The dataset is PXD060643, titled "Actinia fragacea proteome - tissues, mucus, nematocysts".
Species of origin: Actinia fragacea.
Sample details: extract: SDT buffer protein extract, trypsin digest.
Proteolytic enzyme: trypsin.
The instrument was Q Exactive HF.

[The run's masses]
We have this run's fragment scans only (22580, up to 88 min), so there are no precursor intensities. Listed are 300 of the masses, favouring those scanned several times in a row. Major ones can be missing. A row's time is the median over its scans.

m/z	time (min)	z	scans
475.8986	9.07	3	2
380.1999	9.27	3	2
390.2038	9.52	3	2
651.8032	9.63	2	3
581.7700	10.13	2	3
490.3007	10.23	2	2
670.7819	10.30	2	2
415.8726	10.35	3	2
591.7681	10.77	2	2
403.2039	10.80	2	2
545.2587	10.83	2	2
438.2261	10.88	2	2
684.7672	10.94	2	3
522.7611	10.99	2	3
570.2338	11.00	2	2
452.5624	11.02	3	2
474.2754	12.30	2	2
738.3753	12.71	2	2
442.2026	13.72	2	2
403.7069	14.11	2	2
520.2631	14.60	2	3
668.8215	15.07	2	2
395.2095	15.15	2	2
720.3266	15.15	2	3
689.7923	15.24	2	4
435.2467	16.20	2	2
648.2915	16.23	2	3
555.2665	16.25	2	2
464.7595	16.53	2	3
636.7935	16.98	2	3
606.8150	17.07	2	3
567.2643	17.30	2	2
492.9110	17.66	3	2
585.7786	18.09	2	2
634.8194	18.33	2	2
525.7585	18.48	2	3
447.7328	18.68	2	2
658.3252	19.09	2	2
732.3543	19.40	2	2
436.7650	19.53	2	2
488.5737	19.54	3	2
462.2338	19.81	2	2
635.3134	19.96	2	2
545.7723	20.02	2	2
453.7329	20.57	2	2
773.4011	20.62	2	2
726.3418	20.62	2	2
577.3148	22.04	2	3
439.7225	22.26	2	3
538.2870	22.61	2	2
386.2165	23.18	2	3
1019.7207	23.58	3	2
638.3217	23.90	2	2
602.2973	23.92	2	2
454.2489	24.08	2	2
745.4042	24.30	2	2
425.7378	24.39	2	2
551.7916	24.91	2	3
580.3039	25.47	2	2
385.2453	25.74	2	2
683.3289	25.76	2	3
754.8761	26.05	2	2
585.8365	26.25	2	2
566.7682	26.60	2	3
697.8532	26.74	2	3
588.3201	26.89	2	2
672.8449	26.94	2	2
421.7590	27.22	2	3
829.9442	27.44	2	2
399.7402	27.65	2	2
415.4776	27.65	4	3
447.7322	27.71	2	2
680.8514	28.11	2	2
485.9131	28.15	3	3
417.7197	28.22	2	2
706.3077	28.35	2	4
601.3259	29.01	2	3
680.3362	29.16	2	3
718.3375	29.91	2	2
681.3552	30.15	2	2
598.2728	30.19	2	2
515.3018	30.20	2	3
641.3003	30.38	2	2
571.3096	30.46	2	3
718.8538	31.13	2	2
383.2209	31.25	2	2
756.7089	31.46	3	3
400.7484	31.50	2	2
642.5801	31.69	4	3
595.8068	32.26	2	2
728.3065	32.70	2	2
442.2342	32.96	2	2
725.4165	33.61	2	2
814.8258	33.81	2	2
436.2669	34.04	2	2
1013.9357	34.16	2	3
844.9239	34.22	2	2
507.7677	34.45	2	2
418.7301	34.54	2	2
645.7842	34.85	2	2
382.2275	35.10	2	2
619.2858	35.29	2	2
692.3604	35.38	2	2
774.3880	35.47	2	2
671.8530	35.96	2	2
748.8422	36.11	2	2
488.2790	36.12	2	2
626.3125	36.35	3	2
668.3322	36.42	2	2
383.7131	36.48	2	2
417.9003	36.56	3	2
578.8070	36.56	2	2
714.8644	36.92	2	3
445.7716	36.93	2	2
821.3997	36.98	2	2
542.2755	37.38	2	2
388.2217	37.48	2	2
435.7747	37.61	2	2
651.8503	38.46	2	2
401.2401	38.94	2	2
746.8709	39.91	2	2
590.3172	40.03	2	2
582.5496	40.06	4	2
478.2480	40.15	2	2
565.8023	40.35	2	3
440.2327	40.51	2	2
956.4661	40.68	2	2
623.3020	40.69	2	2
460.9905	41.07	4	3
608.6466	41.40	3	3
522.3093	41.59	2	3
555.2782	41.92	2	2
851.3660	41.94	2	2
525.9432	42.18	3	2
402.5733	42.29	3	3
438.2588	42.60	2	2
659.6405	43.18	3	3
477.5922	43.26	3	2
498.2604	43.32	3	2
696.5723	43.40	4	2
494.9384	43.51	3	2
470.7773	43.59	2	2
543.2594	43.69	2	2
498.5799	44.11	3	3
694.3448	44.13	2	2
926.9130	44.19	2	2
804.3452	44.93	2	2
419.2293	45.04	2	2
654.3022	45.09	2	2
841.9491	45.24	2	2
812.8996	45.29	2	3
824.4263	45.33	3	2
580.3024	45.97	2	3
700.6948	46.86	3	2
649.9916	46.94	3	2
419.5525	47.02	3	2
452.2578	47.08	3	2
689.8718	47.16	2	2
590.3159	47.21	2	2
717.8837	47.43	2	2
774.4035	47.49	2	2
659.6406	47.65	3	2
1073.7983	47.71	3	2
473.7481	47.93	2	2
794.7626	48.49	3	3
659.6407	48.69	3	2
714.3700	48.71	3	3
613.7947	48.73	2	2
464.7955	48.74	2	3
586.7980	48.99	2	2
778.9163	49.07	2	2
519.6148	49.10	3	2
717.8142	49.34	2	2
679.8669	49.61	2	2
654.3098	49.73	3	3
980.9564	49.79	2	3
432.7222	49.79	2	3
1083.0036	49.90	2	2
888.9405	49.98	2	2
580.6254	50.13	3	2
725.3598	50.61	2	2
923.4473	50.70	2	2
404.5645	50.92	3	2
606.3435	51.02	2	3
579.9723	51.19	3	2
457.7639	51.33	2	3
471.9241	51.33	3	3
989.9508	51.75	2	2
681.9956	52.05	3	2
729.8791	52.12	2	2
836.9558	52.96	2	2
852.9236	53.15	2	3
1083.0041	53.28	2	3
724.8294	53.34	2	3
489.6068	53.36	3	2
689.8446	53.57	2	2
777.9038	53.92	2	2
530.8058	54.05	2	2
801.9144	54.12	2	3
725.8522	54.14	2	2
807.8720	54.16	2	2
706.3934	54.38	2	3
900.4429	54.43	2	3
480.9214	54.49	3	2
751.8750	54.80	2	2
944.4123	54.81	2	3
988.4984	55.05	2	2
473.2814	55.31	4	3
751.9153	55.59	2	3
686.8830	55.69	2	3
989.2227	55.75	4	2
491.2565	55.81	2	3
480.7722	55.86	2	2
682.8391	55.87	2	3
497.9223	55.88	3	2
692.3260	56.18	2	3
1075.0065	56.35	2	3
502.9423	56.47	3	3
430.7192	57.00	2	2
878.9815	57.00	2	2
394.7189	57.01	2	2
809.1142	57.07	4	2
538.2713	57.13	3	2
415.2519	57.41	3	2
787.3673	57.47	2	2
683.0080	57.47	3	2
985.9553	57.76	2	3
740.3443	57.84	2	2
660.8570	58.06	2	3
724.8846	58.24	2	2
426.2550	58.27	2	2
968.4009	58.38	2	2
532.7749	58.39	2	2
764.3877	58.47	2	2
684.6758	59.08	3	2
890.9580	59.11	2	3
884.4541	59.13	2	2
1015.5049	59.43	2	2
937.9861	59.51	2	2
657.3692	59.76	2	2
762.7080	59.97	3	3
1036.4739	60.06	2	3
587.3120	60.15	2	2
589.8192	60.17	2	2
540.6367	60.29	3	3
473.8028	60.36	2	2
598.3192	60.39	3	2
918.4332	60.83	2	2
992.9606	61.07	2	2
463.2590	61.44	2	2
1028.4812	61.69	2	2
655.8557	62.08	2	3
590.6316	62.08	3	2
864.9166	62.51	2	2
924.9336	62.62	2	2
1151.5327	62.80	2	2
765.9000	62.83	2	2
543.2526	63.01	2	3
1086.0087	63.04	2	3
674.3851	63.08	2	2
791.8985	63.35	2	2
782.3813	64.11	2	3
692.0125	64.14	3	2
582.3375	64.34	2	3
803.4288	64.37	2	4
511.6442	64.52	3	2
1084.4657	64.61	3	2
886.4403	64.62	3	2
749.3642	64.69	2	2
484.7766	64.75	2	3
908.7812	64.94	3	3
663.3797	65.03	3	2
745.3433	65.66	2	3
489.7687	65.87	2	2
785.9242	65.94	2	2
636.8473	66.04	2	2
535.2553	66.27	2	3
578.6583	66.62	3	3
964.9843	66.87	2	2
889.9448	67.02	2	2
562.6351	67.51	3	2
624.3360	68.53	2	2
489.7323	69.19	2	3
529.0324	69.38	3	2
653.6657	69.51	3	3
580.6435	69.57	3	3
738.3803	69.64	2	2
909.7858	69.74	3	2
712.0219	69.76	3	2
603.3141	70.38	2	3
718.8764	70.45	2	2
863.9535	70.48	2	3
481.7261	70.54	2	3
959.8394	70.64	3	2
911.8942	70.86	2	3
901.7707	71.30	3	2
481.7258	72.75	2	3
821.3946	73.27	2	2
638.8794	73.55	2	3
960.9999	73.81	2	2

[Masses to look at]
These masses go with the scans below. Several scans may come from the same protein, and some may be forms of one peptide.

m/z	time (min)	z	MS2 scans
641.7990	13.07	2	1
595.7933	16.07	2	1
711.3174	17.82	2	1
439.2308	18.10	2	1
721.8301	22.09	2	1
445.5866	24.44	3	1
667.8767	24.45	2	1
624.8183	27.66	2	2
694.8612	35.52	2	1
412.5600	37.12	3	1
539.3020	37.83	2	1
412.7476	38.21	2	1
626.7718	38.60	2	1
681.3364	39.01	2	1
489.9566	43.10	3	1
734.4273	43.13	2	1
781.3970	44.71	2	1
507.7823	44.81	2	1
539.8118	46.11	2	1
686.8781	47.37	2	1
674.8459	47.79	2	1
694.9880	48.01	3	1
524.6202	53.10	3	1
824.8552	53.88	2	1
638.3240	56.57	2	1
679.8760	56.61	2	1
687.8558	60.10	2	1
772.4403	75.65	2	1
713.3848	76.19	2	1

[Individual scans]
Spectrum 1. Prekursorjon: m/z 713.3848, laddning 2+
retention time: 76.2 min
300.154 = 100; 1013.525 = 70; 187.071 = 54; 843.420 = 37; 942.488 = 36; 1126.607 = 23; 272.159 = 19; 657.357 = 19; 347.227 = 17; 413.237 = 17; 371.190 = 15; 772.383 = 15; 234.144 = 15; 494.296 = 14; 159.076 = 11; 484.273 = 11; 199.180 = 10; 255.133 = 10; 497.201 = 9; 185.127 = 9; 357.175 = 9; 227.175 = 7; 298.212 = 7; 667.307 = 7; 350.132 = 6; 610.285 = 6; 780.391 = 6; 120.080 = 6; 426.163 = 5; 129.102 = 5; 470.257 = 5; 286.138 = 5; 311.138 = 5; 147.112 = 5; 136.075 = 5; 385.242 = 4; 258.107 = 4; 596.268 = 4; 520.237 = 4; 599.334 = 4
Interpretation: DALIAVADYFLSK [99%]
From: LOW QUALITY PROTEIN: dynein heavy chain 8, axonemal-like (LOC116303772, A0A6P8ISM8, Actinia tenebrosa)
Ions assigned:
120.080 → immonium F
129.102 → y1-H2O
136.075 → immonium Y
147.112 → y1
159.076 → a2
185.127 → int. AL
187.071 → b2
199.180 → int. LI-CO
227.175 → int. LI
234.144 → y2
272.159 → a3
286.138 → int. VAD
298.212 → int. ALI
300.154 → b3
311.138 → int. YF
347.227 → y3
350.132 → int. ADY
357.175 → int. AVAD
385.242 → a4
413.237 → b4
426.163 → int. DYF
484.273 → b5
494.296 → y4
497.201 → int. ADYF
657.357 → y5
772.383 → y6
843.420 → y7
942.488 → y8
1013.525 → y9
1126.607 → y10

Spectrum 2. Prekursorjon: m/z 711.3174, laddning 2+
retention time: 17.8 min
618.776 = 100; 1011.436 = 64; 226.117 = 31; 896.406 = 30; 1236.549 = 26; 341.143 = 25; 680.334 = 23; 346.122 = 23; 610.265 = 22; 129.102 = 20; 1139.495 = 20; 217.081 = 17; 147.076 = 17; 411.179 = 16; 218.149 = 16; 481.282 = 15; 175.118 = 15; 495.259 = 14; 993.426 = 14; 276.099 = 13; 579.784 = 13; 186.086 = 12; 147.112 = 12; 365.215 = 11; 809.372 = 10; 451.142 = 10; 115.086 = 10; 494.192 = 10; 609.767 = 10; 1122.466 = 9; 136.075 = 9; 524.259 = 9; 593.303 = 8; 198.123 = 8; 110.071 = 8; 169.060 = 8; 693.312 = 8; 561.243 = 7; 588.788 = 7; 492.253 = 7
Interpretation: ANPQDSESTSVMR [99%]
From: LOW QUALITY PROTEIN: dynein heavy chain 8, axonemal-like (LOC116303772, A0A6P8ISM8, Actinia tenebrosa)
Ions assigned:
169.060 → b2-NH3
175.118 → y1
186.086 → b2
198.123 → int. PQ-CO
217.081 → int. SE
226.117 → int. PQ
341.143 → int. PQD
492.253 → y4
561.243 → y10-H2O++
593.303 → y5
609.767 → y11-H2O++
610.265 → y11-NH3++
618.776 → y11++
680.334 → y6
809.372 → y7
896.406 → y8
993.426 → y9-H2O
1011.436 → y9
1122.466 → y10-NH3
1139.495 → y10
1236.549 → y11

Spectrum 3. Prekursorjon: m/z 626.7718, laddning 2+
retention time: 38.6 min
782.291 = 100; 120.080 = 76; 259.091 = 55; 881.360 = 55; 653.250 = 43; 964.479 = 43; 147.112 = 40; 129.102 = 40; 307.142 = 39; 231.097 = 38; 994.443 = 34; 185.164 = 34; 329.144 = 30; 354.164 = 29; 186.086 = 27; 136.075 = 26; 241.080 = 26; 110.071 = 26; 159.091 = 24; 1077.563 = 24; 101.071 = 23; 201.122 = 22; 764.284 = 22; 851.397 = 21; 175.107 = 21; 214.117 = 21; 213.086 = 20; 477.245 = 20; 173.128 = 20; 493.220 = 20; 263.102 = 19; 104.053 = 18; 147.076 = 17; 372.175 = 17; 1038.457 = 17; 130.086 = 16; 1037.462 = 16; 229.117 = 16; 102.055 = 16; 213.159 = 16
Interpretation: EELVEC(cam)WC(cam)K [99%]
From: LOW QUALITY PROTEIN: dynein heavy chain 8, axonemal-like (LOC116303772, A0A6P8ISM8, Actinia tenebrosa)
Ions assigned:
102.055 → a1
129.102 → y1-H2O
130.086 → y1-NH3
147.112 → y1
159.091 → immonium W
185.164 → int. LV-CO
201.122 → int. VE-CO
213.159 → int. LV
229.117 → int. VE
231.097 → a2
241.080 → b2-H2O
259.091 → b2
307.142 → y2
354.164 → b3-H2O
372.175 → b3
493.220 → y3
653.250 → y4
764.284 → y5-H2O
782.291 → y5
881.360 → y6
994.443 → y7

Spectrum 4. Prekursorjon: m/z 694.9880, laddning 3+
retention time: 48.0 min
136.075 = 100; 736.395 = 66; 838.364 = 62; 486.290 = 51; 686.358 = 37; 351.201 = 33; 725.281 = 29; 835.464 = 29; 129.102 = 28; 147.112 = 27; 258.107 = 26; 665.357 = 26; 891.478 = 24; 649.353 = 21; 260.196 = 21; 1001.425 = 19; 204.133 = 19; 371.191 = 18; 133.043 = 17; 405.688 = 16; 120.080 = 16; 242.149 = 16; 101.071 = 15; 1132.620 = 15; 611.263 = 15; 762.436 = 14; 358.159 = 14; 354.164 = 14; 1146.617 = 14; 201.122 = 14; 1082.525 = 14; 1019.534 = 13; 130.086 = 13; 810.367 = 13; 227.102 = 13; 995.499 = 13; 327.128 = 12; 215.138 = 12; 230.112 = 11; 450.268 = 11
Interpretation: ASEHDQGLYSC(cam)VATNVFGK [99%]
From: Sushi, von Willebrand factor type A, EGF and pentraxin domain-containing protein 1-like (LOC116291843, A0A6P8HQJ2, Actinia tenebrosa)
Ions assigned:
101.071 → immonium Q
120.080 → immonium F
129.102 → y1-H2O
130.086 → y1-NH3
133.043 → immonium C(cam)
136.075 → immonium Y
147.112 → y1
204.133 → y2
351.201 → y3
450.268 → y4
665.357 → y6
725.281 → b7
736.395 → y7
810.367 → a8
835.464 → y8
838.364 → b8
995.499 → y9
1001.425 → b9
1082.525 → y10

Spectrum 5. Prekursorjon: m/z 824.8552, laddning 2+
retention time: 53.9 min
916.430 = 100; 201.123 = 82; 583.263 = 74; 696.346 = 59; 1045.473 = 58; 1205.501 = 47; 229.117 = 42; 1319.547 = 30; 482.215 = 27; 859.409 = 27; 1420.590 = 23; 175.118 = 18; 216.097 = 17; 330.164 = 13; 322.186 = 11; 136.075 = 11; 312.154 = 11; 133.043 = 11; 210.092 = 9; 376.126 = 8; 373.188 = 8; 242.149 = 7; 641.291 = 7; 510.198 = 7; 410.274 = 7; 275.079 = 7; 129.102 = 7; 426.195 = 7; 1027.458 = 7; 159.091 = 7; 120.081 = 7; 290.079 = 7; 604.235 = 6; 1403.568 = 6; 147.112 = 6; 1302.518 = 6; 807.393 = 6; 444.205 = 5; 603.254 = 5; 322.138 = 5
Interpretation: DITNC(cam)EGYITC(cam)FR [99%]
From: Chondroitin proteoglycan 2-like isoform X1 (LOC116296439, A0A6P8I5Q4, Actinia tenebrosa)
Ions assigned:
120.081 → immonium F
133.043 → immonium C(cam)
136.075 → immonium Y
175.118 → y1
201.123 → a2
216.097 → int. TN
229.117 → b2
275.079 → int. NC(cam)
290.079 → int. C(cam)E
312.154 → b3-H2O
322.186 → y2
330.164 → b3
376.126 → int. TNC(cam)
426.195 → b4-H2O
444.205 → b4
482.215 → y3
583.263 → y4
603.254 → y9++
604.235 → b5
696.346 → y5
859.409 → y6
916.430 → y7
1027.458 → y8-H2O
1045.473 → y8
1205.501 → y9
1302.518 → y10-NH3
1319.547 → y10
1403.568 → y11-NH3
1420.590 → y11

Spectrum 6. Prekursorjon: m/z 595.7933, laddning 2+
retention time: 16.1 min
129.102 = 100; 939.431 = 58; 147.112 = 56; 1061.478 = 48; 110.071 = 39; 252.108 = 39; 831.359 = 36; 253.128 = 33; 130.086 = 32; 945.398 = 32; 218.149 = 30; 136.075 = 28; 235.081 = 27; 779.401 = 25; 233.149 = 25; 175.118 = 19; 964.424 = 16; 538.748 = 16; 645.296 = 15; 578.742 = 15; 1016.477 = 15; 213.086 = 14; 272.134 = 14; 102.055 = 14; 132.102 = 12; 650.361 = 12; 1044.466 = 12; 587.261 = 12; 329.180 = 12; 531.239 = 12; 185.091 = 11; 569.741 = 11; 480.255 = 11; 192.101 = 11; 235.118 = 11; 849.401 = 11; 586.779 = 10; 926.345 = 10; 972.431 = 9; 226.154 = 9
Interpretation: RDPEFADNVK [99%]
From: Sushi, von Willebrand factor type A, EGF and pentraxin domain-containing protein 1-like (LOC116291843, A0A6P8HQJ2, Actinia tenebrosa)
Ions assigned:
102.055 → immonium E
129.102 → y1-H2O
130.086 → y1-NH3
147.112 → y1
272.134 → b2
645.296 → b5
831.359 → b7
945.398 → b8
1016.477 → a9
1044.466 → b9

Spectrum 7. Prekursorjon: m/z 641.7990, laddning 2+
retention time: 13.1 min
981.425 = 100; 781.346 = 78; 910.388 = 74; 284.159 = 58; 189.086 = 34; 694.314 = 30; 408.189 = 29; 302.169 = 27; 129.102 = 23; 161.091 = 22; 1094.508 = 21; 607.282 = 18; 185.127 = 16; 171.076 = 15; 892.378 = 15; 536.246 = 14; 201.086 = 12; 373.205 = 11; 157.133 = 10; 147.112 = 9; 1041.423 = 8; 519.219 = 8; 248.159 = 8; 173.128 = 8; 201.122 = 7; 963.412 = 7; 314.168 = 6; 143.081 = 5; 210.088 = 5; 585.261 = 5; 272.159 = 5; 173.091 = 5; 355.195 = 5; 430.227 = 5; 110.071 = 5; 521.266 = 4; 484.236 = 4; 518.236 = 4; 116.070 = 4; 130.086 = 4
Interpretation: TSLAESSAQC(cam)TK [99%]
From: Sushi, von Willebrand factor type A, EGF and pentraxin domain-containing protein 1-like (LOC116291843, A0A6P8HQJ2, Actinia tenebrosa)
Ions assigned:
129.102 → y1-H2O
130.086 → y1-NH3
147.112 → y1
157.133 → int. LA-CO
161.091 → a2
171.076 → b2-H2O
173.091 → int. AE-CO
173.128 → int. SL-CO
185.127 → int. LA
189.086 → b2
201.086 → int. AE
201.122 → int. SL
248.159 → y2
272.159 → int. SLA
284.159 → b3-H2O
302.169 → b3
314.168 → int. LAE
355.195 → b4-H2O
373.205 → b4
408.189 → y3
484.236 → b5-H2O
518.236 → y4-H2O
519.219 → y4-NH3
536.246 → y4
607.282 → y5
694.314 → y6
781.346 → y7
892.378 → y8-H2O
910.388 → y8
963.412 → y9-H2O
981.425 → y9
1094.508 → y10

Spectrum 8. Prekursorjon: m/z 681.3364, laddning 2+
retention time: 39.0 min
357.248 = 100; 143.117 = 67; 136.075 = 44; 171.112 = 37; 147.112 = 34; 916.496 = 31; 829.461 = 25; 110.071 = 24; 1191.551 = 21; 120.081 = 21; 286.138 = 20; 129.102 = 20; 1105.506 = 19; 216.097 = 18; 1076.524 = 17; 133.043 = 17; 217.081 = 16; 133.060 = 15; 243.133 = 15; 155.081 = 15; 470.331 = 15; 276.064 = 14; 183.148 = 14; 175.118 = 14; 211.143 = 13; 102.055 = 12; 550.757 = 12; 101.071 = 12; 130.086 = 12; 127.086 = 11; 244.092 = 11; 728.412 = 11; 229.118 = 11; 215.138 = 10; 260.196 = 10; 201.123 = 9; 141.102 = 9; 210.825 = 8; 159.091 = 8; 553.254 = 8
Interpretation: GLDC(cam)STEEIPIK [99%]
From: Eukaryotic translation initiation factor 2 subunit 1 (LOC116288915, A0A6P8HGD1, Actinia tenebrosa)
Ions assigned:
102.055 → immonium E
129.102 → y1-H2O
130.086 → y1-NH3
133.043 → immonium C(cam)
143.117 → a2
147.112 → y1
171.112 → b2
183.148 → int. IP-CO
201.123 → int. LD-CO
211.143 → int. IP
215.138 → int. EI-CO
229.118 → int. LD
243.133 → int. EI
260.196 → y2
276.064 → int. DC(cam)
286.138 → b3
357.248 → y3
470.331 → y4
728.412 → y6
829.461 → y7
916.496 → y8
1076.524 → y9
1191.551 → y10

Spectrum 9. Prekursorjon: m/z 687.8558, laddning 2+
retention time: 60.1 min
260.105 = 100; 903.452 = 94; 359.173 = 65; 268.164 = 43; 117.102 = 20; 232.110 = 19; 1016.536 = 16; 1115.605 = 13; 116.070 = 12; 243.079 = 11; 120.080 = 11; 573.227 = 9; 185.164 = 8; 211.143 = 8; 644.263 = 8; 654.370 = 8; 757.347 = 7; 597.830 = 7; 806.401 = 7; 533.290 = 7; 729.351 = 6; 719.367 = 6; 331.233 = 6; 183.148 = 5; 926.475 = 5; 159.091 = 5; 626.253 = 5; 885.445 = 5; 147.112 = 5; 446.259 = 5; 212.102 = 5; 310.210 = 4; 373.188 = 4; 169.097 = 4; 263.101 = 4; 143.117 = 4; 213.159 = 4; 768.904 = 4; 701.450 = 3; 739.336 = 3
Interpretation: VC(cam)VIPSWSDALK [99%]
From: LOW QUALITY PROTEIN: dynein heavy chain 8, axonemal-like (LOC116303772, A0A6P8ISM8, Actinia tenebrosa)
Ions assigned:
147.112 → y1
159.091 → immonium W
183.148 → int. IP-CO
185.164 → int. VI-CO
211.143 → int. IP
213.159 → int. VI
232.110 → a2
260.105 → b2
310.210 → int. VIP
331.233 → y3
359.173 → b3
373.188 → int. C(cam)VI
446.259 → y4
533.290 → y5
573.227 → int. PSWSD
644.263 → int. PSWSDA
719.367 → y6
806.401 → y7
885.445 → y8-H2O
903.452 → y8
1016.536 → y9
1115.605 → y10

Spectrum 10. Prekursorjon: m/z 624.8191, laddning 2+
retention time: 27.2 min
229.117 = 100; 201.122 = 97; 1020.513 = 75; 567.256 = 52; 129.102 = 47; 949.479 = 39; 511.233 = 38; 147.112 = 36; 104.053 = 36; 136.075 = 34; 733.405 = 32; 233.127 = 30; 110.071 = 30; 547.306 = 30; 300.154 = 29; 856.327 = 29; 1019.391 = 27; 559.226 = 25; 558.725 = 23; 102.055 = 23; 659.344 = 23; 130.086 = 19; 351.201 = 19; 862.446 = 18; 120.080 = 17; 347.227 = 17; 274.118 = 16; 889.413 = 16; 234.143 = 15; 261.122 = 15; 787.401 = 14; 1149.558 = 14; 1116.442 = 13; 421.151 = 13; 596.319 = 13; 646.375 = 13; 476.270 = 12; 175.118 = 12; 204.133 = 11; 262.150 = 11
Interpretation: VEASESVAELSK [99%]
From: LOW QUALITY PROTEIN: dynein heavy chain 8, axonemal-like (LOC116303772, A0A6P8ISM8, Actinia tenebrosa)
Ions assigned:
102.055 → immonium E
129.102 → y1-H2O
130.086 → y1-NH3
147.112 → y1
201.122 → a2
229.117 → b2
234.143 → y2
300.154 → b3
347.227 → y3
476.270 → y4
547.306 → y5
646.375 → y6
733.405 → y7
862.446 → y8
949.479 → y9
1020.513 → y10
1149.558 → y11

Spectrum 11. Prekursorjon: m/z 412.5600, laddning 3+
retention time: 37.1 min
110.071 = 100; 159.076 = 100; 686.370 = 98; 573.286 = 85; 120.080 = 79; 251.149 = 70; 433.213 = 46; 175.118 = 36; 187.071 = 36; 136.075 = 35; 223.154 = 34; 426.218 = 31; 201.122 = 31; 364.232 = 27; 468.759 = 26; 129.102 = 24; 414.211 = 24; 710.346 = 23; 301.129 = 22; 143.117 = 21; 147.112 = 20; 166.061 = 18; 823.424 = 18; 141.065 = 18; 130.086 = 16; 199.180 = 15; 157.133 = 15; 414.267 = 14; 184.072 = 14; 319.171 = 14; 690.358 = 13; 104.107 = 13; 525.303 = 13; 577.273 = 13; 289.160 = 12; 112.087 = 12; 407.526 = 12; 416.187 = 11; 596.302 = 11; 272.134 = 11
Interpretation: DALLHLFHNR [99%]
From: Bifunctional lysine-specific demethylase and histidyl-hydroxylase (LOC116305330, A0A6P8IYR4, Actinia tenebrosa)
Ions assigned:
110.071 → immonium H
112.087 → immonium R-NH3
120.080 → immonium F
159.076 → a2
175.118 → y1
187.071 → b2
223.154 → int. LH-CO
251.149 → int. LH
272.134 → y2-NH3
289.160 → y2
364.232 → int. LLH
426.218 → y3
468.759 → y7++
525.303 → y8++
573.286 → y4
686.370 → y5
823.424 → y6

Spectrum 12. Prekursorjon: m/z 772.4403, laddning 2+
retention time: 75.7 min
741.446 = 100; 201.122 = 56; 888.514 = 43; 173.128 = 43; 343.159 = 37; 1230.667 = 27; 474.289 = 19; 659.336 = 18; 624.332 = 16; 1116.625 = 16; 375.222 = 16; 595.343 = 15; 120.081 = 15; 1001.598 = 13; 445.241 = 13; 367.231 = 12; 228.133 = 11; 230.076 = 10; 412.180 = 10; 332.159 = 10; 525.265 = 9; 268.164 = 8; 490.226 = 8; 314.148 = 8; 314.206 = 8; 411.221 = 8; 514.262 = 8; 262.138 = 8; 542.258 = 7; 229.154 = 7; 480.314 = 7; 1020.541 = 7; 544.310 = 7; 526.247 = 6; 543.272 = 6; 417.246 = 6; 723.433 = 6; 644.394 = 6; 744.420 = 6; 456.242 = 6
Interpretation: SLINDLFPGIVLDK [99%]
From: LOW QUALITY PROTEIN: dynein heavy chain 8, axonemal-like (LOC116303772, A0A6P8ISM8, Actinia tenebrosa)
Ions assigned:
120.081 → immonium F
173.128 → a2
201.122 → b2
228.133 → int. IN
230.076 → int. ND
262.138 → y2
268.164 → int. PGI
314.206 → b3
343.159 → int. IND
367.231 → int. PGIV
375.222 → y3
411.221 → b4-NH3
456.242 → int. LIND
474.289 → y4
480.314 → int. PGIVL
490.226 → int. NDLF
525.265 → b5-H2O
526.247 → b5-NH3
543.272 → b5
595.343 → int. PGIVLD
644.394 → y6
723.433 → y7-H2O
741.446 → y7
888.514 → y8
1001.598 → y9
1116.625 → y10
1230.667 → y11

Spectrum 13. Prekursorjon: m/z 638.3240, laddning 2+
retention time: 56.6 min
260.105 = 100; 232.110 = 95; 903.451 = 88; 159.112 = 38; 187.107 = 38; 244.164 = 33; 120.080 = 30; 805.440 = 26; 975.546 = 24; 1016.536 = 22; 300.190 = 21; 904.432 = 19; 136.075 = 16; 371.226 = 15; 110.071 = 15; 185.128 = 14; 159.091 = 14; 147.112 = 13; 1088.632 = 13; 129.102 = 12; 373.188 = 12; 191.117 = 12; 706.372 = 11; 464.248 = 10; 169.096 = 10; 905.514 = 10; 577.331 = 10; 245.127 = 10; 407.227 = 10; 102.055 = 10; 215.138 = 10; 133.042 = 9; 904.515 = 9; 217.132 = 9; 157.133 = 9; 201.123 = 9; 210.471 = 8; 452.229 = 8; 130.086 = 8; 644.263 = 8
Relative to scan 9, the neutral mass is about 99.06 Da lighter. The peaks in common include scan 9's y1, y8 and y9. Shifted by that mass: scan 9's b3 to 260.105 (b2 here).
Interpretation: C(cam)VIPSWSDALK [60%]
From: LOW QUALITY PROTEIN: dynein heavy chain 8, axonemal-like (LOC116303772, A0A6P8ISM8, Actinia tenebrosa), if the peptide is right
Ions assigned:
129.102 → y1-H2O
130.086 → y1-NH3
133.042 → a1
147.112 → y1
157.133 → int. AL-CO
159.091 → immonium W
185.128 → int. AL
232.110 → a2
260.105 → b2
373.188 → b3
452.229 → y8++
644.263 → int. PSWSDA
903.451 → y8
1016.536 → y9

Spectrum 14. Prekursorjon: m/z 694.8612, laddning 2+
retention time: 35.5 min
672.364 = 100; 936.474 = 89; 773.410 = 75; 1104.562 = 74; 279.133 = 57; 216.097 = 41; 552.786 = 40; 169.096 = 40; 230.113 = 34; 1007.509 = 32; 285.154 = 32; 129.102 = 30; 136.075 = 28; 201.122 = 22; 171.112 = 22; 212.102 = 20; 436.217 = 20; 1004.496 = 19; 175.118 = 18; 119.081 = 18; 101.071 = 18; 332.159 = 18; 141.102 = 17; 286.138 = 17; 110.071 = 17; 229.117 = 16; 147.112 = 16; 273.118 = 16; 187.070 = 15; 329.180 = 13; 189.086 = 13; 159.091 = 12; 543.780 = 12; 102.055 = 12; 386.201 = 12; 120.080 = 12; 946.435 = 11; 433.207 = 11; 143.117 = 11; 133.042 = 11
Interpretation: LGNPAYTPEISAR [99%]
From: LOW QUALITY PROTEIN: dynein heavy chain 8, axonemal-like (LOC116303772, A0A6P8ISM8, Actinia tenebrosa)
Ions assigned:
102.055 → immonium E
136.075 → immonium Y
141.102 → int. PA-CO
143.117 → a2
169.096 → int. PA
171.112 → b2
175.118 → y1
201.122 → int. IS
212.102 → int. NP
285.154 → b3
332.159 → int. PAY
433.207 → int. PAYT
436.217 → b5-NH3
543.780 → y10-H2O++
552.786 → y10++
672.364 → y6
773.410 → y7
936.474 → y8
1007.509 → y9
1104.562 → y10

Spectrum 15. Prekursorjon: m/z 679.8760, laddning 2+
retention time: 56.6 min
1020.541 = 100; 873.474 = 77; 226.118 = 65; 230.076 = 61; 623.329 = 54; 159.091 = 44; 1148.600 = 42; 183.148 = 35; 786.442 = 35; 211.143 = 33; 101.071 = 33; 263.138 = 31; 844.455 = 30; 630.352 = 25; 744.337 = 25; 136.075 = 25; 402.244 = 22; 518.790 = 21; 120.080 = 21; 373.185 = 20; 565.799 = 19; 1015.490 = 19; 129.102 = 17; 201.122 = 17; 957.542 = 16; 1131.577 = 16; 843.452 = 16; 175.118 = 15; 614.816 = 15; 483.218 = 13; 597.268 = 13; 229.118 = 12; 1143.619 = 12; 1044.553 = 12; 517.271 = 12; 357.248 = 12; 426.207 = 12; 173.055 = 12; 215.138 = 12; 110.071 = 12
Interpretation: LPQFSGVLDQVR [99%]
From: LOW QUALITY PROTEIN: dynein heavy chain 8, axonemal-like (LOC116303772, A0A6P8ISM8, Actinia tenebrosa)
Ions assigned:
101.071 → immonium Q
120.080 → immonium F
175.118 → y1
183.148 → a2
201.122 → int. LD-CO
211.143 → b2
226.118 → int. PQ
229.118 → int. LD
373.185 → int. PQF
402.244 → y3
517.271 → y4
565.799 → y10-H2O++
614.816 → y11-NH3++
623.329 → y11++
630.352 → y5
786.442 → y7
873.474 → y8
1020.541 → y9
1131.577 → y10-NH3
1148.600 → y10

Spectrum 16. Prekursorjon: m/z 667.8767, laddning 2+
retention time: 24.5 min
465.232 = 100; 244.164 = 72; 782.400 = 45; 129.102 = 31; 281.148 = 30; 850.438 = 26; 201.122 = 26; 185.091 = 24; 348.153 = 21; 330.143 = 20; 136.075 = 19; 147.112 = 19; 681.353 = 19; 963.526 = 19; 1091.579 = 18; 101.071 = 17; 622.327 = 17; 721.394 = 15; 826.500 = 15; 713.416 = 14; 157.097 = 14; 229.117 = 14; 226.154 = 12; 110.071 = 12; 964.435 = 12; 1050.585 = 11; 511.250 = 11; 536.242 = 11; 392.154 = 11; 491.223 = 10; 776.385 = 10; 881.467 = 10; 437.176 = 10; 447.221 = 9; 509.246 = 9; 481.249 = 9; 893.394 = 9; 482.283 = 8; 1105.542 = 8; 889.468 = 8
Interpretation: GVQSHLVEIQPK [99%]
From: LOW QUALITY PROTEIN: dynein heavy chain 8, axonemal-like (LOC116303772, A0A6P8ISM8, Actinia tenebrosa)
Ions assigned:
101.071 → immonium Q
110.071 → immonium H
129.102 → a2
147.112 → y1
157.097 → b2
226.154 → y2-H2O
244.164 → y2
481.249 → a5
482.283 → y8++
509.246 → b5
622.327 → b6
713.416 → y6
721.394 → b7
826.500 → y7
850.438 → b8
963.526 → b9
1050.585 → y9
1091.579 → b10

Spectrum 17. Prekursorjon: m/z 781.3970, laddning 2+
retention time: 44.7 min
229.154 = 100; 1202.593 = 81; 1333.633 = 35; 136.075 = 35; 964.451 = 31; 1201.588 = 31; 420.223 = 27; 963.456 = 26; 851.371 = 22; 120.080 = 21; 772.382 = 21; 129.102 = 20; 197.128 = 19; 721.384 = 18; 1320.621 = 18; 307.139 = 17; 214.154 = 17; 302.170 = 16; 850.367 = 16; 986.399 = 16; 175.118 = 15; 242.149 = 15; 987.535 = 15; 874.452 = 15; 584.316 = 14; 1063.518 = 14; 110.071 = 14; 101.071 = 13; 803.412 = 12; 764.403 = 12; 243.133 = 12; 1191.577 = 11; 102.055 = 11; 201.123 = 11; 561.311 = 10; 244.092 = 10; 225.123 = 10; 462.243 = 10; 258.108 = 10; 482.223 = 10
Interpretation: QIEQVLAESEQMR at M+1 [10%]; alternatively QIEQVLAESEQ(deam)MR [10%]; alternatively QIEQ(deam)VLAESEQMR [10%]
From: LOW QUALITY PROTEIN: dynein heavy chain 8, axonemal-like (LOC116303772, A0A6P8ISM8, Actinia tenebrosa), if the peptide is right
Ions assigned (top candidate):
101.071 → a1
102.055 → immonium E
175.118 → y1
214.154 → a2
225.123 → b2-NH3
242.149 → b2
482.223 → y8++
772.382 → precursor-NH3++
850.367 → y7
851.371 → y7 iso1
963.456 → y8
964.451 → y8 iso1

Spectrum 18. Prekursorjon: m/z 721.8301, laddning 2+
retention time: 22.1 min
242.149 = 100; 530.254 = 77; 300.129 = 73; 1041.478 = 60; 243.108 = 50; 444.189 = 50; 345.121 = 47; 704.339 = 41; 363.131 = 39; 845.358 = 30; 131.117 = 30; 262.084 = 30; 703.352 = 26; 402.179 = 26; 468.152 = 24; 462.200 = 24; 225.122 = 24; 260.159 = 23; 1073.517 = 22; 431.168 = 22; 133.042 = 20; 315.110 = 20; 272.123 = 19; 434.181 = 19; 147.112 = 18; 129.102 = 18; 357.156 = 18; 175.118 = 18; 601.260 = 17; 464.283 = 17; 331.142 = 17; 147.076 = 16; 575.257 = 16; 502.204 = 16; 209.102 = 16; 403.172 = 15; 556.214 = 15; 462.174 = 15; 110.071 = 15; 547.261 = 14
Interpretation: LQC(cam)PVAEDPDNGK [90%]
From: Sushi, von Willebrand factor type A, EGF and pentraxin domain-containing protein 1-like (LOC116291843, A0A6P8HQJ2, Actinia tenebrosa)
Ions assigned:
129.102 → y1-H2O
133.042 → immonium C(cam)
147.112 → y1
225.122 → b2-NH3
242.149 → b2
357.156 → int. C(cam)PV
402.179 → b3
530.254 → y5
601.260 → y11++
845.358 → y8
1041.478 → y10

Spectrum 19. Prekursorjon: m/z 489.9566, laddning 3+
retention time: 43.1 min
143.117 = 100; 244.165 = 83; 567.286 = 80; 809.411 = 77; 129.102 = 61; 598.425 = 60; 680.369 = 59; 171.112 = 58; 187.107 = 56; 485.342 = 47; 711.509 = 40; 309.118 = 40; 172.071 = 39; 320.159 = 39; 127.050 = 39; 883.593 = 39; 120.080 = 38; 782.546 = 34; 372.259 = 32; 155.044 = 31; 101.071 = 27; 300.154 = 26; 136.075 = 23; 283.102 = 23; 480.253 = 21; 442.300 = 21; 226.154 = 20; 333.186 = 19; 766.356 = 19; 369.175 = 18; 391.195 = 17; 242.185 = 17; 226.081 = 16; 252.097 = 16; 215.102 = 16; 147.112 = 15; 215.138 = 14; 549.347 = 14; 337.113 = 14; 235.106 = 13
Interpretation: GNQADVTALLLKPK [99%]
From: Sushi, von Willebrand factor type A, EGF and pentraxin domain-containing protein 1-like (LOC116291843, A0A6P8HQJ2, Actinia tenebrosa)
Ions assigned:
101.071 → immonium Q
129.102 → y1-H2O
147.112 → y1
155.044 → b2-NH3
172.071 → b2
226.154 → y2-H2O
244.165 → y2
283.102 → b3-NH3
372.259 → y3
442.300 → y8++
485.342 → y4
549.347 → y10++
598.425 → y5
711.509 → y6
782.546 → y7
883.593 → y8

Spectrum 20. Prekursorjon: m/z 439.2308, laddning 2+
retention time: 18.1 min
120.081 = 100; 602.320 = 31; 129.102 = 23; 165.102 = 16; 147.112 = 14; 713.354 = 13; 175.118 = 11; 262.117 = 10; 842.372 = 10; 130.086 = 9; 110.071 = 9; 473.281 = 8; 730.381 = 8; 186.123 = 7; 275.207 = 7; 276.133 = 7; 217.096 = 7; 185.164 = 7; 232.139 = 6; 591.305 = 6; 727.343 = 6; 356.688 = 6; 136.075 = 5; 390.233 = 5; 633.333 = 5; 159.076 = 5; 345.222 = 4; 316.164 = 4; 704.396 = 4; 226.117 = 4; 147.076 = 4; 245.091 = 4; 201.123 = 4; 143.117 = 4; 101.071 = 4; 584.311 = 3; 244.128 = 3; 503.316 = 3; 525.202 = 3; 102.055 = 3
Interpretation: FQEQIGR [99%]
From: LOW QUALITY PROTEIN: dynein heavy chain 8, axonemal-like (LOC116303772, A0A6P8ISM8, Actinia tenebrosa)
Ions assigned:
101.071 → immonium Q
102.055 → immonium E
120.081 → immonium F
175.118 → y1
232.139 → y2
276.133 → b2
345.222 → y3
356.688 → y6-H2O++
473.281 → y4
584.311 → y5-H2O
602.320 → y5
713.354 → y6-NH3
730.381 → y6

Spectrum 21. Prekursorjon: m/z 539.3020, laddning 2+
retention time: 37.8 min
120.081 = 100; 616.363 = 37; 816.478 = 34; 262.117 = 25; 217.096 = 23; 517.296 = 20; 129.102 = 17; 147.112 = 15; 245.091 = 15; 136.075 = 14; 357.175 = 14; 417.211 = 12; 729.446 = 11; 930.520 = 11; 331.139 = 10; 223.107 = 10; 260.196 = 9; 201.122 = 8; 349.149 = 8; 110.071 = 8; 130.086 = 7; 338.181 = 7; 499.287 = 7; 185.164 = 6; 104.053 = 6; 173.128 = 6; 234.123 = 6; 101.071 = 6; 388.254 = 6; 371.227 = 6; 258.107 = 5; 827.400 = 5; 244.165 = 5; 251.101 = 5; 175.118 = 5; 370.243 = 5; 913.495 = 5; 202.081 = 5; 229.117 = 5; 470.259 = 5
Interpretation: FNSLVEQIK [98%]
From: LOW QUALITY PROTEIN: dynein heavy chain 8, axonemal-like (LOC116303772, A0A6P8ISM8, Actinia tenebrosa)
Ions assigned:
101.071 → immonium Q
120.081 → immonium F
129.102 → y1-H2O
130.086 → y1-NH3
147.112 → y1
173.128 → int. SL-CO
201.122 → int. SL
202.081 → int. NS
229.117 → int. VE
234.123 → a2
245.091 → b2-NH3
258.107 → int. EQ
260.196 → y2
262.117 → b2
331.139 → b3-H2O
349.149 → b3
357.175 → int. VEQ
370.243 → y3-H2O
371.227 → y3-NH3
388.254 → y3
470.259 → int. LVEQ
499.287 → y4-H2O
517.296 → y4
616.363 → y5
729.446 → y6
816.478 → y7
930.520 → y8

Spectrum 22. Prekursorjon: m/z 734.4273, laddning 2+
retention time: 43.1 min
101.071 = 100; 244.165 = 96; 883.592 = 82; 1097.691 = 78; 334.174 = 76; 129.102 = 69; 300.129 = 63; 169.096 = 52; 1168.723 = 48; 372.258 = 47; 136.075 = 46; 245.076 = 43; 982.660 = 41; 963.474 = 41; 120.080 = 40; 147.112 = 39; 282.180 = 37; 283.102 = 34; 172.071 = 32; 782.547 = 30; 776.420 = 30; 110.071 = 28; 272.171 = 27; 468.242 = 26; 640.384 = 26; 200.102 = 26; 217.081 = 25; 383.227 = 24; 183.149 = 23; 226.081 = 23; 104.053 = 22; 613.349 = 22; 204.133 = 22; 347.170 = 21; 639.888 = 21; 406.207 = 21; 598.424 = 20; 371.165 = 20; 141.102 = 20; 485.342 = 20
Same neutral mass as scan 19, in a different charge state and at about the same time. Recurring here: that scan's b2, y1, y2, y3, y4, y5, y7 and y8.
Interpretation: GNQADVTALLLKPK [99%]
From: Sushi, von Willebrand factor type A, EGF and pentraxin domain-containing protein 1-like (LOC116291843, A0A6P8HQJ2, Actinia tenebrosa)
Ions assigned:
101.071 → immonium Q
129.102 → y1-H2O
147.112 → y1
172.071 → b2
200.102 → int. QA
244.165 → y2
283.102 → b3-NH3
300.129 → b3
371.165 → b4
372.258 → y3
485.342 → y4
598.424 → y5
639.888 → y12-H2O++
640.384 → y12-NH3++
782.547 → y7
883.592 → y8
982.660 → y9
1097.691 → y10
1168.723 → y11

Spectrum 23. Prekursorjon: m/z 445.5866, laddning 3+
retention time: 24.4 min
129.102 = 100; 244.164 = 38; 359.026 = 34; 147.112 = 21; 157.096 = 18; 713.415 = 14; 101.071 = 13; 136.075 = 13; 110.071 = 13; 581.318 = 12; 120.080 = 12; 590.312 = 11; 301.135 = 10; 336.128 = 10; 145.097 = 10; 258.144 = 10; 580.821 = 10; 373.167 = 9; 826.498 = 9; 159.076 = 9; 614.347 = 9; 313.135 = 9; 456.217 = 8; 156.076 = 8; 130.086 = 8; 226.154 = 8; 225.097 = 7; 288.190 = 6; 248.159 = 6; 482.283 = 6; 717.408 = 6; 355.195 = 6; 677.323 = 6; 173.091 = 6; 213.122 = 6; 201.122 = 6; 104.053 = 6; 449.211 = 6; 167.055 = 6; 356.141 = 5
Same neutral mass as scan 16, in a different charge state and at about the same time. The peaks in common include that scan's b2, y1, y2, y6, y7 and y8++.
Interpretation: GVQSHLVEIQPK [99%]
From: LOW QUALITY PROTEIN: dynein heavy chain 8, axonemal-like (LOC116303772, A0A6P8ISM8, Actinia tenebrosa)
Ions assigned:
101.071 → immonium Q
110.071 → immonium H
129.102 → a2
130.086 → y1-NH3
147.112 → y1
157.096 → b2
225.097 → int. SH
226.154 → y2-H2O
244.164 → y2
355.195 → y3-NH3
482.283 → y8++
580.821 → y10-H2O++
581.318 → y10-NH3++
614.347 → y5
713.415 → y6
826.498 → y7

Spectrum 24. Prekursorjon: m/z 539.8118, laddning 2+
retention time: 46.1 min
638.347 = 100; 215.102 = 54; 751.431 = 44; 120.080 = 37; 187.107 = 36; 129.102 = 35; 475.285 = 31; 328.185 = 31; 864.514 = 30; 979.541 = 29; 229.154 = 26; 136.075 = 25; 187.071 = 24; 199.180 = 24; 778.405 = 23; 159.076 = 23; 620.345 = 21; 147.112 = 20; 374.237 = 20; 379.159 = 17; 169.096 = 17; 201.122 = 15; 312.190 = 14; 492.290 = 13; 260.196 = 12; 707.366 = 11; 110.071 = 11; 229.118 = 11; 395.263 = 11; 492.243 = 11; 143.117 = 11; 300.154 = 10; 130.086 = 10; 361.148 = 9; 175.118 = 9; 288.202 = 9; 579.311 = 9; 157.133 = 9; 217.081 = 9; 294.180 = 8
Interpretation: VDIFKESLK [99%]
From: LOW QUALITY PROTEIN: dynein heavy chain 8, axonemal-like (LOC116303772, A0A6P8ISM8, Actinia tenebrosa)
Ions assigned:
120.080 → immonium F
129.102 → y1-H2O
130.086 → y1-NH3
147.112 → y1
187.107 → a2
215.102 → b2
260.196 → y2
328.185 → b3
492.243 → int. FKES
751.431 → y6
864.514 → y7
979.541 → y8

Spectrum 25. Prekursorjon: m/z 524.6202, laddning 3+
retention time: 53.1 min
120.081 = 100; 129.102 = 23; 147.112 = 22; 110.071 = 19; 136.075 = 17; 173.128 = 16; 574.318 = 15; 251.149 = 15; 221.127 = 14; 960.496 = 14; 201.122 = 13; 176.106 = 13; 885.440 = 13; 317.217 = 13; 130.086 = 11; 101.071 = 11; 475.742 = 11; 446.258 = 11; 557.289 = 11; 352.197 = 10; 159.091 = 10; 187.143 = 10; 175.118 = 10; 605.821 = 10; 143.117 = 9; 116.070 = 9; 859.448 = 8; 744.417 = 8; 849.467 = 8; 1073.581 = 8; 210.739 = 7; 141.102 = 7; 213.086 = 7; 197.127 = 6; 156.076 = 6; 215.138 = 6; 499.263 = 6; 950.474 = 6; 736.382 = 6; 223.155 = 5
Interpretation: FTLHLTDGLQEGLK [99%]
From: LOW QUALITY PROTEIN: dynein heavy chain 8, axonemal-like (LOC116303772, A0A6P8ISM8, Actinia tenebrosa)
Ions assigned:
101.071 → immonium Q
110.071 → immonium H
120.081 → immonium F
129.102 → y1-H2O
130.086 → y1-NH3
147.112 → y1
187.143 → int. TL-CO
197.127 → int. TL-H2O
215.138 → int. TL
221.127 → a2
223.155 → int. LH-CO
251.149 → int. LH
317.217 → y3
352.197 → int. TLH
446.258 → y4
499.263 → b4
557.289 → y5-NH3
574.318 → y5
605.821 → y11++
744.417 → y7
859.448 → y8
885.440 → b8
960.496 → y9
1073.581 → y10

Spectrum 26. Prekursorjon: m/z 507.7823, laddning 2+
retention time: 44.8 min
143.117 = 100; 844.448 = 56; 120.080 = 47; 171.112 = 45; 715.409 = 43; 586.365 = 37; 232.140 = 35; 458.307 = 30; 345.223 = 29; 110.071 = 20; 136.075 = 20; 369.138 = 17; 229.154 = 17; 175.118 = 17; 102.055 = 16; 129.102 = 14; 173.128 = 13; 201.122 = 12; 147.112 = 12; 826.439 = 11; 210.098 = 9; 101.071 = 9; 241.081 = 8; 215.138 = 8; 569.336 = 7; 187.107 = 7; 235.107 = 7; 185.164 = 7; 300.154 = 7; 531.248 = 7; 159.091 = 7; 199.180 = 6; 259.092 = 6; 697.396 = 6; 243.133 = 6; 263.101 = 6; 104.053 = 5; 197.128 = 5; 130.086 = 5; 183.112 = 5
Interpretation: GLEEQLLGR [99%]
From: LOW QUALITY PROTEIN: dynein heavy chain 8, axonemal-like (LOC116303772, A0A6P8ISM8, Actinia tenebrosa)
Ions assigned:
101.071 → immonium Q
102.055 → immonium E
143.117 → a2
171.112 → b2
175.118 → y1
215.138 → int. LE-CO
232.140 → y2
241.081 → int. EE-H2O
243.133 → int. LE
259.092 → int. EE
300.154 → b3
345.223 → y3
458.307 → y4
569.336 → y5-NH3
586.365 → y5
697.396 → y6-H2O
715.409 → y6
826.439 → y7-H2O
844.448 → y7

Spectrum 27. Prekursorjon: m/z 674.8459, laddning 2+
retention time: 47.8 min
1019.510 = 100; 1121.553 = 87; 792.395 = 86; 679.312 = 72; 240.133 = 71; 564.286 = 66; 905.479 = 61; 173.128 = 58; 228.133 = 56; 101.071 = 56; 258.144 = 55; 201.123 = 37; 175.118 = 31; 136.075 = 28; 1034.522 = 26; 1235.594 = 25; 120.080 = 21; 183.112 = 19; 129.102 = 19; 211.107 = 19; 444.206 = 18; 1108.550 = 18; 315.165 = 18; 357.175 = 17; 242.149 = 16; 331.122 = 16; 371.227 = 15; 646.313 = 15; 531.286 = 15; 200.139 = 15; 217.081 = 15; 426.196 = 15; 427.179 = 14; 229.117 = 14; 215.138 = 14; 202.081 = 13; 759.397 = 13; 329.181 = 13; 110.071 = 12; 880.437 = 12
Interpretation: INSELLDFQNR [99%]
From: LOW QUALITY PROTEIN: dynein heavy chain 8, axonemal-like (LOC116303772, A0A6P8ISM8, Actinia tenebrosa)
Ions assigned:
101.071 → immonium Q
120.080 → immonium F
175.118 → y1
200.139 → a2
201.123 → int. LD-CO
202.081 → int. NS
211.107 → b2-NH3
217.081 → int. SE
228.133 → b2
229.117 → int. LD
315.165 → b3
331.122 → int. NSE
426.196 → b4-H2O
427.179 → b4-NH3
444.206 → b4
564.286 → y4
679.312 → y5
792.395 → y6
905.479 → y7
1034.522 → y8
1121.553 → y9
1235.594 → y10

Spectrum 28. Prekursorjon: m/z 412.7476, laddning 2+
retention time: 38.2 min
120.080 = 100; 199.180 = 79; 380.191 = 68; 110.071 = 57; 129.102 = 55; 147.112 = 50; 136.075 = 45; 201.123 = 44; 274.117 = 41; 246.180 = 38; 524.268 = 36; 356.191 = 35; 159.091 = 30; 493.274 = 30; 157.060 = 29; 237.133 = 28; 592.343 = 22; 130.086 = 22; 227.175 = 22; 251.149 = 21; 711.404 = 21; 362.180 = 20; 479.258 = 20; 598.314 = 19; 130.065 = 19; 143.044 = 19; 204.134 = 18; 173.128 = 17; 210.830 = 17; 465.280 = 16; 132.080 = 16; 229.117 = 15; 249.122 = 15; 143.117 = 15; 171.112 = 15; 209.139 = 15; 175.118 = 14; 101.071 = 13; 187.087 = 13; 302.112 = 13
Interpretation: LIEPQPK [25%]
From: a variant or close relative of LOW QUALITY PROTEIN: dynein heavy chain 8, axonemal-like (LOC116303772, A0A6P8ISM8, Actinia tenebrosa), if the peptide is right
Ions assigned:
101.071 → immonium Q
129.102 → y1-H2O
130.086 → y1-NH3
147.112 → y1
199.180 → a2
227.175 → b2
598.314 → y5
711.404 → y6

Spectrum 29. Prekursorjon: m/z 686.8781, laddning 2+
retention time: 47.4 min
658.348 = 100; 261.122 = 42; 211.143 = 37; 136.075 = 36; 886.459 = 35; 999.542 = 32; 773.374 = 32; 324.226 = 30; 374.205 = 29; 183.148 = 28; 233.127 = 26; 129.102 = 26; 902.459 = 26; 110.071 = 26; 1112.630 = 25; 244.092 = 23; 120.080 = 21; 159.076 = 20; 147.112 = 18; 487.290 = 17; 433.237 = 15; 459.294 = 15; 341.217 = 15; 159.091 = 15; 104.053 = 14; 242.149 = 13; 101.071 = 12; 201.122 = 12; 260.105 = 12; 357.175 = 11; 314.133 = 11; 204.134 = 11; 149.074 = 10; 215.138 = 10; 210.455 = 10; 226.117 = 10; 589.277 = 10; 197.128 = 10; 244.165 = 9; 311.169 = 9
Interpretation: YPLLIDPQTQGK [99%]
From: LOW QUALITY PROTEIN: dynein heavy chain 8, axonemal-like (LOC116303772, A0A6P8ISM8, Actinia tenebrosa)
Ions assigned:
101.071 → immonium Q
129.102 → y1-H2O
136.075 → immonium Y
147.112 → y1
183.148 → int. PL-CO
204.134 → y2
211.143 → int. PL
226.117 → int. PQ
233.127 → a2
261.122 → b2
324.226 → int. PLL
374.205 → b3
433.237 → y4
459.294 → a4
487.290 → b4
658.348 → y6
773.374 → y7
886.459 → y8
999.542 → y9
1112.630 → y10

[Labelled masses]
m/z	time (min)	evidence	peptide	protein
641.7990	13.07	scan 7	TSLAESSAQC(cam)TK	Sushi, von Willebrand factor type A, EGF and pentraxin domain-containing protein 1-like (A0A6P8HQJ2)
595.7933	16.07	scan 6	RDPEFADNVK	Sushi, von Willebrand factor type A, EGF and pentraxin domain-containing protein 1-like (A0A6P8HQJ2)
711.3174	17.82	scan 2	ANPQDSESTSVMR	LOW QUALITY PROTEIN: dynein heavy chain 8, axonemal-like (A0A6P8ISM8)
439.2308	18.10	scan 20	FQEQIGR	LOW QUALITY PROTEIN: dynein heavy chain 8, axonemal-like (A0A6P8ISM8)
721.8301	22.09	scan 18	LQC(cam)PVAEDPDNGK	Sushi, von Willebrand factor type A, EGF and pentraxin domain-containing protein 1-like (A0A6P8HQJ2)
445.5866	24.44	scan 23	GVQSHLVEIQPK	LOW QUALITY PROTEIN: dynein heavy chain 8, axonemal-like (A0A6P8ISM8)
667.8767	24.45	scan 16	GVQSHLVEIQPK	LOW QUALITY PROTEIN: dynein heavy chain 8, axonemal-like (A0A6P8ISM8)
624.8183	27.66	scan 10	VEASESVAELSK	LOW QUALITY PROTEIN: dynein heavy chain 8, axonemal-like (A0A6P8ISM8)
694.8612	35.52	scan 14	LGNPAYTPEISAR	LOW QUALITY PROTEIN: dynein heavy chain 8, axonemal-like (A0A6P8ISM8)
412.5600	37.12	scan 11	DALLHLFHNR	Bifunctional lysine-specific demethylase and histidyl-hydroxylase (A0A6P8IYR4)
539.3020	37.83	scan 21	FNSLVEQIK	LOW QUALITY PROTEIN: dynein heavy chain 8, axonemal-like (A0A6P8ISM8)
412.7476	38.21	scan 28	LIEPQPK (only a guess)	a variant or close relative of LOW QUALITY PROTEIN: dynein heavy chain 8, axonemal-like (A0A6P8ISM8), if the peptide is right
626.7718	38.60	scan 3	EELVEC(cam)WC(cam)K	LOW QUALITY PROTEIN: dynein heavy chain 8, axonemal-like (A0A6P8ISM8)
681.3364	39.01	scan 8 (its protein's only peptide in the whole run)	GLDC(cam)STEEIPIK	Eukaryotic translation initiation factor 2 subunit 1 (A0A6P8HGD1) (rests on one peptide)
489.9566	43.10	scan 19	GNQADVTALLLKPK	Sushi, von Willebrand factor type A, EGF and pentraxin domain-containing protein 1-like (A0A6P8HQJ2)
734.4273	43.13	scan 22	GNQADVTALLLKPK	Sushi, von Willebrand factor type A, EGF and pentraxin domain-containing protein 1-like (A0A6P8HQJ2)
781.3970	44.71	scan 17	QIEQVLAESEQMR at M+1 (only a guess)	LOW QUALITY PROTEIN: dynein heavy chain 8, axonemal-like (A0A6P8ISM8), if the peptide is right
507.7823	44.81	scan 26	GLEEQLLGR	LOW QUALITY PROTEIN: dynein heavy chain 8, axonemal-like (A0A6P8ISM8)
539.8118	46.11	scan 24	VDIFKESLK	LOW QUALITY PROTEIN: dynein heavy chain 8, axonemal-like (A0A6P8ISM8)
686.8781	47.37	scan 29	YPLLIDPQTQGK	LOW QUALITY PROTEIN: dynein heavy chain 8, axonemal-like (A0A6P8ISM8)
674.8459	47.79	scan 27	INSELLDFQNR	LOW QUALITY PROTEIN: dynein heavy chain 8, axonemal-like (A0A6P8ISM8)
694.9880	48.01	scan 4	ASEHDQGLYSC(cam)VATNVFGK	Sushi, von Willebrand factor type A, EGF and pentraxin domain-containing protein 1-like (A0A6P8HQJ2)
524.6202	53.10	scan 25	FTLHLTDGLQEGLK	LOW QUALITY PROTEIN: dynein heavy chain 8, axonemal-like (A0A6P8ISM8)
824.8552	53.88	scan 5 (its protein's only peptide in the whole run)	DITNC(cam)EGYITC(cam)FR	Chondroitin proteoglycan 2-like isoform X1 (A0A6P8I5Q4) (rests on one peptide)
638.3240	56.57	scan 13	C(cam)VIPSWSDALK (uncertain)	LOW QUALITY PROTEIN: dynein heavy chain 8, axonemal-like (A0A6P8ISM8), if the peptide is right
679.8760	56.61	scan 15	LPQFSGVLDQVR	LOW QUALITY PROTEIN: dynein heavy chain 8, axonemal-like (A0A6P8ISM8)
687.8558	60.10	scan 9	VC(cam)VIPSWSDALK	LOW QUALITY PROTEIN: dynein heavy chain 8, axonemal-like (A0A6P8ISM8)
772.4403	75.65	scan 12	SLINDLFPGIVLDK	LOW QUALITY PROTEIN: dynein heavy chain 8, axonemal-like (A0A6P8ISM8)
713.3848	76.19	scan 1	DALIAVADYFLSK	LOW QUALITY PROTEIN: dynein heavy chain 8, axonemal-like (A0A6P8ISM8)

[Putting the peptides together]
- Scans 1, 2, 3, 9, 10, 12, 14, 15, 16, 20, 21, 23, 24, 25, 26, 27 and 29: 16 peptides of LOW QUALITY PROTEIN: dynein heavy chain 8, axonemal-like (LOC116303772, A0A6P8ISM8, Actinia tenebrosa). These scans cover residues 69-82, 211-219, 254-262, 843-851, 1242-1253, 1369-1379, 2098-2110, 2130-2143, 3043-3055, 3134-3145, 3267-3278, 3433-3439, 3523-3534, 3621-3633, 3645-3653 and 3867-3878 of its 4540 residues. Scans 13, 17 and 28 may belong here too.
- Scans 4, 6, 7, 18, 19 and 22: 5 peptides of Sushi, von Willebrand factor type A, EGF and pentraxin domain-containing protein 1-like (LOC116291843, A0A6P8HQJ2, Actinia tenebrosa). These scans cover residues 576-589, 664-673, 717-729, 830-841 and 989-1007 of its 1027 residues.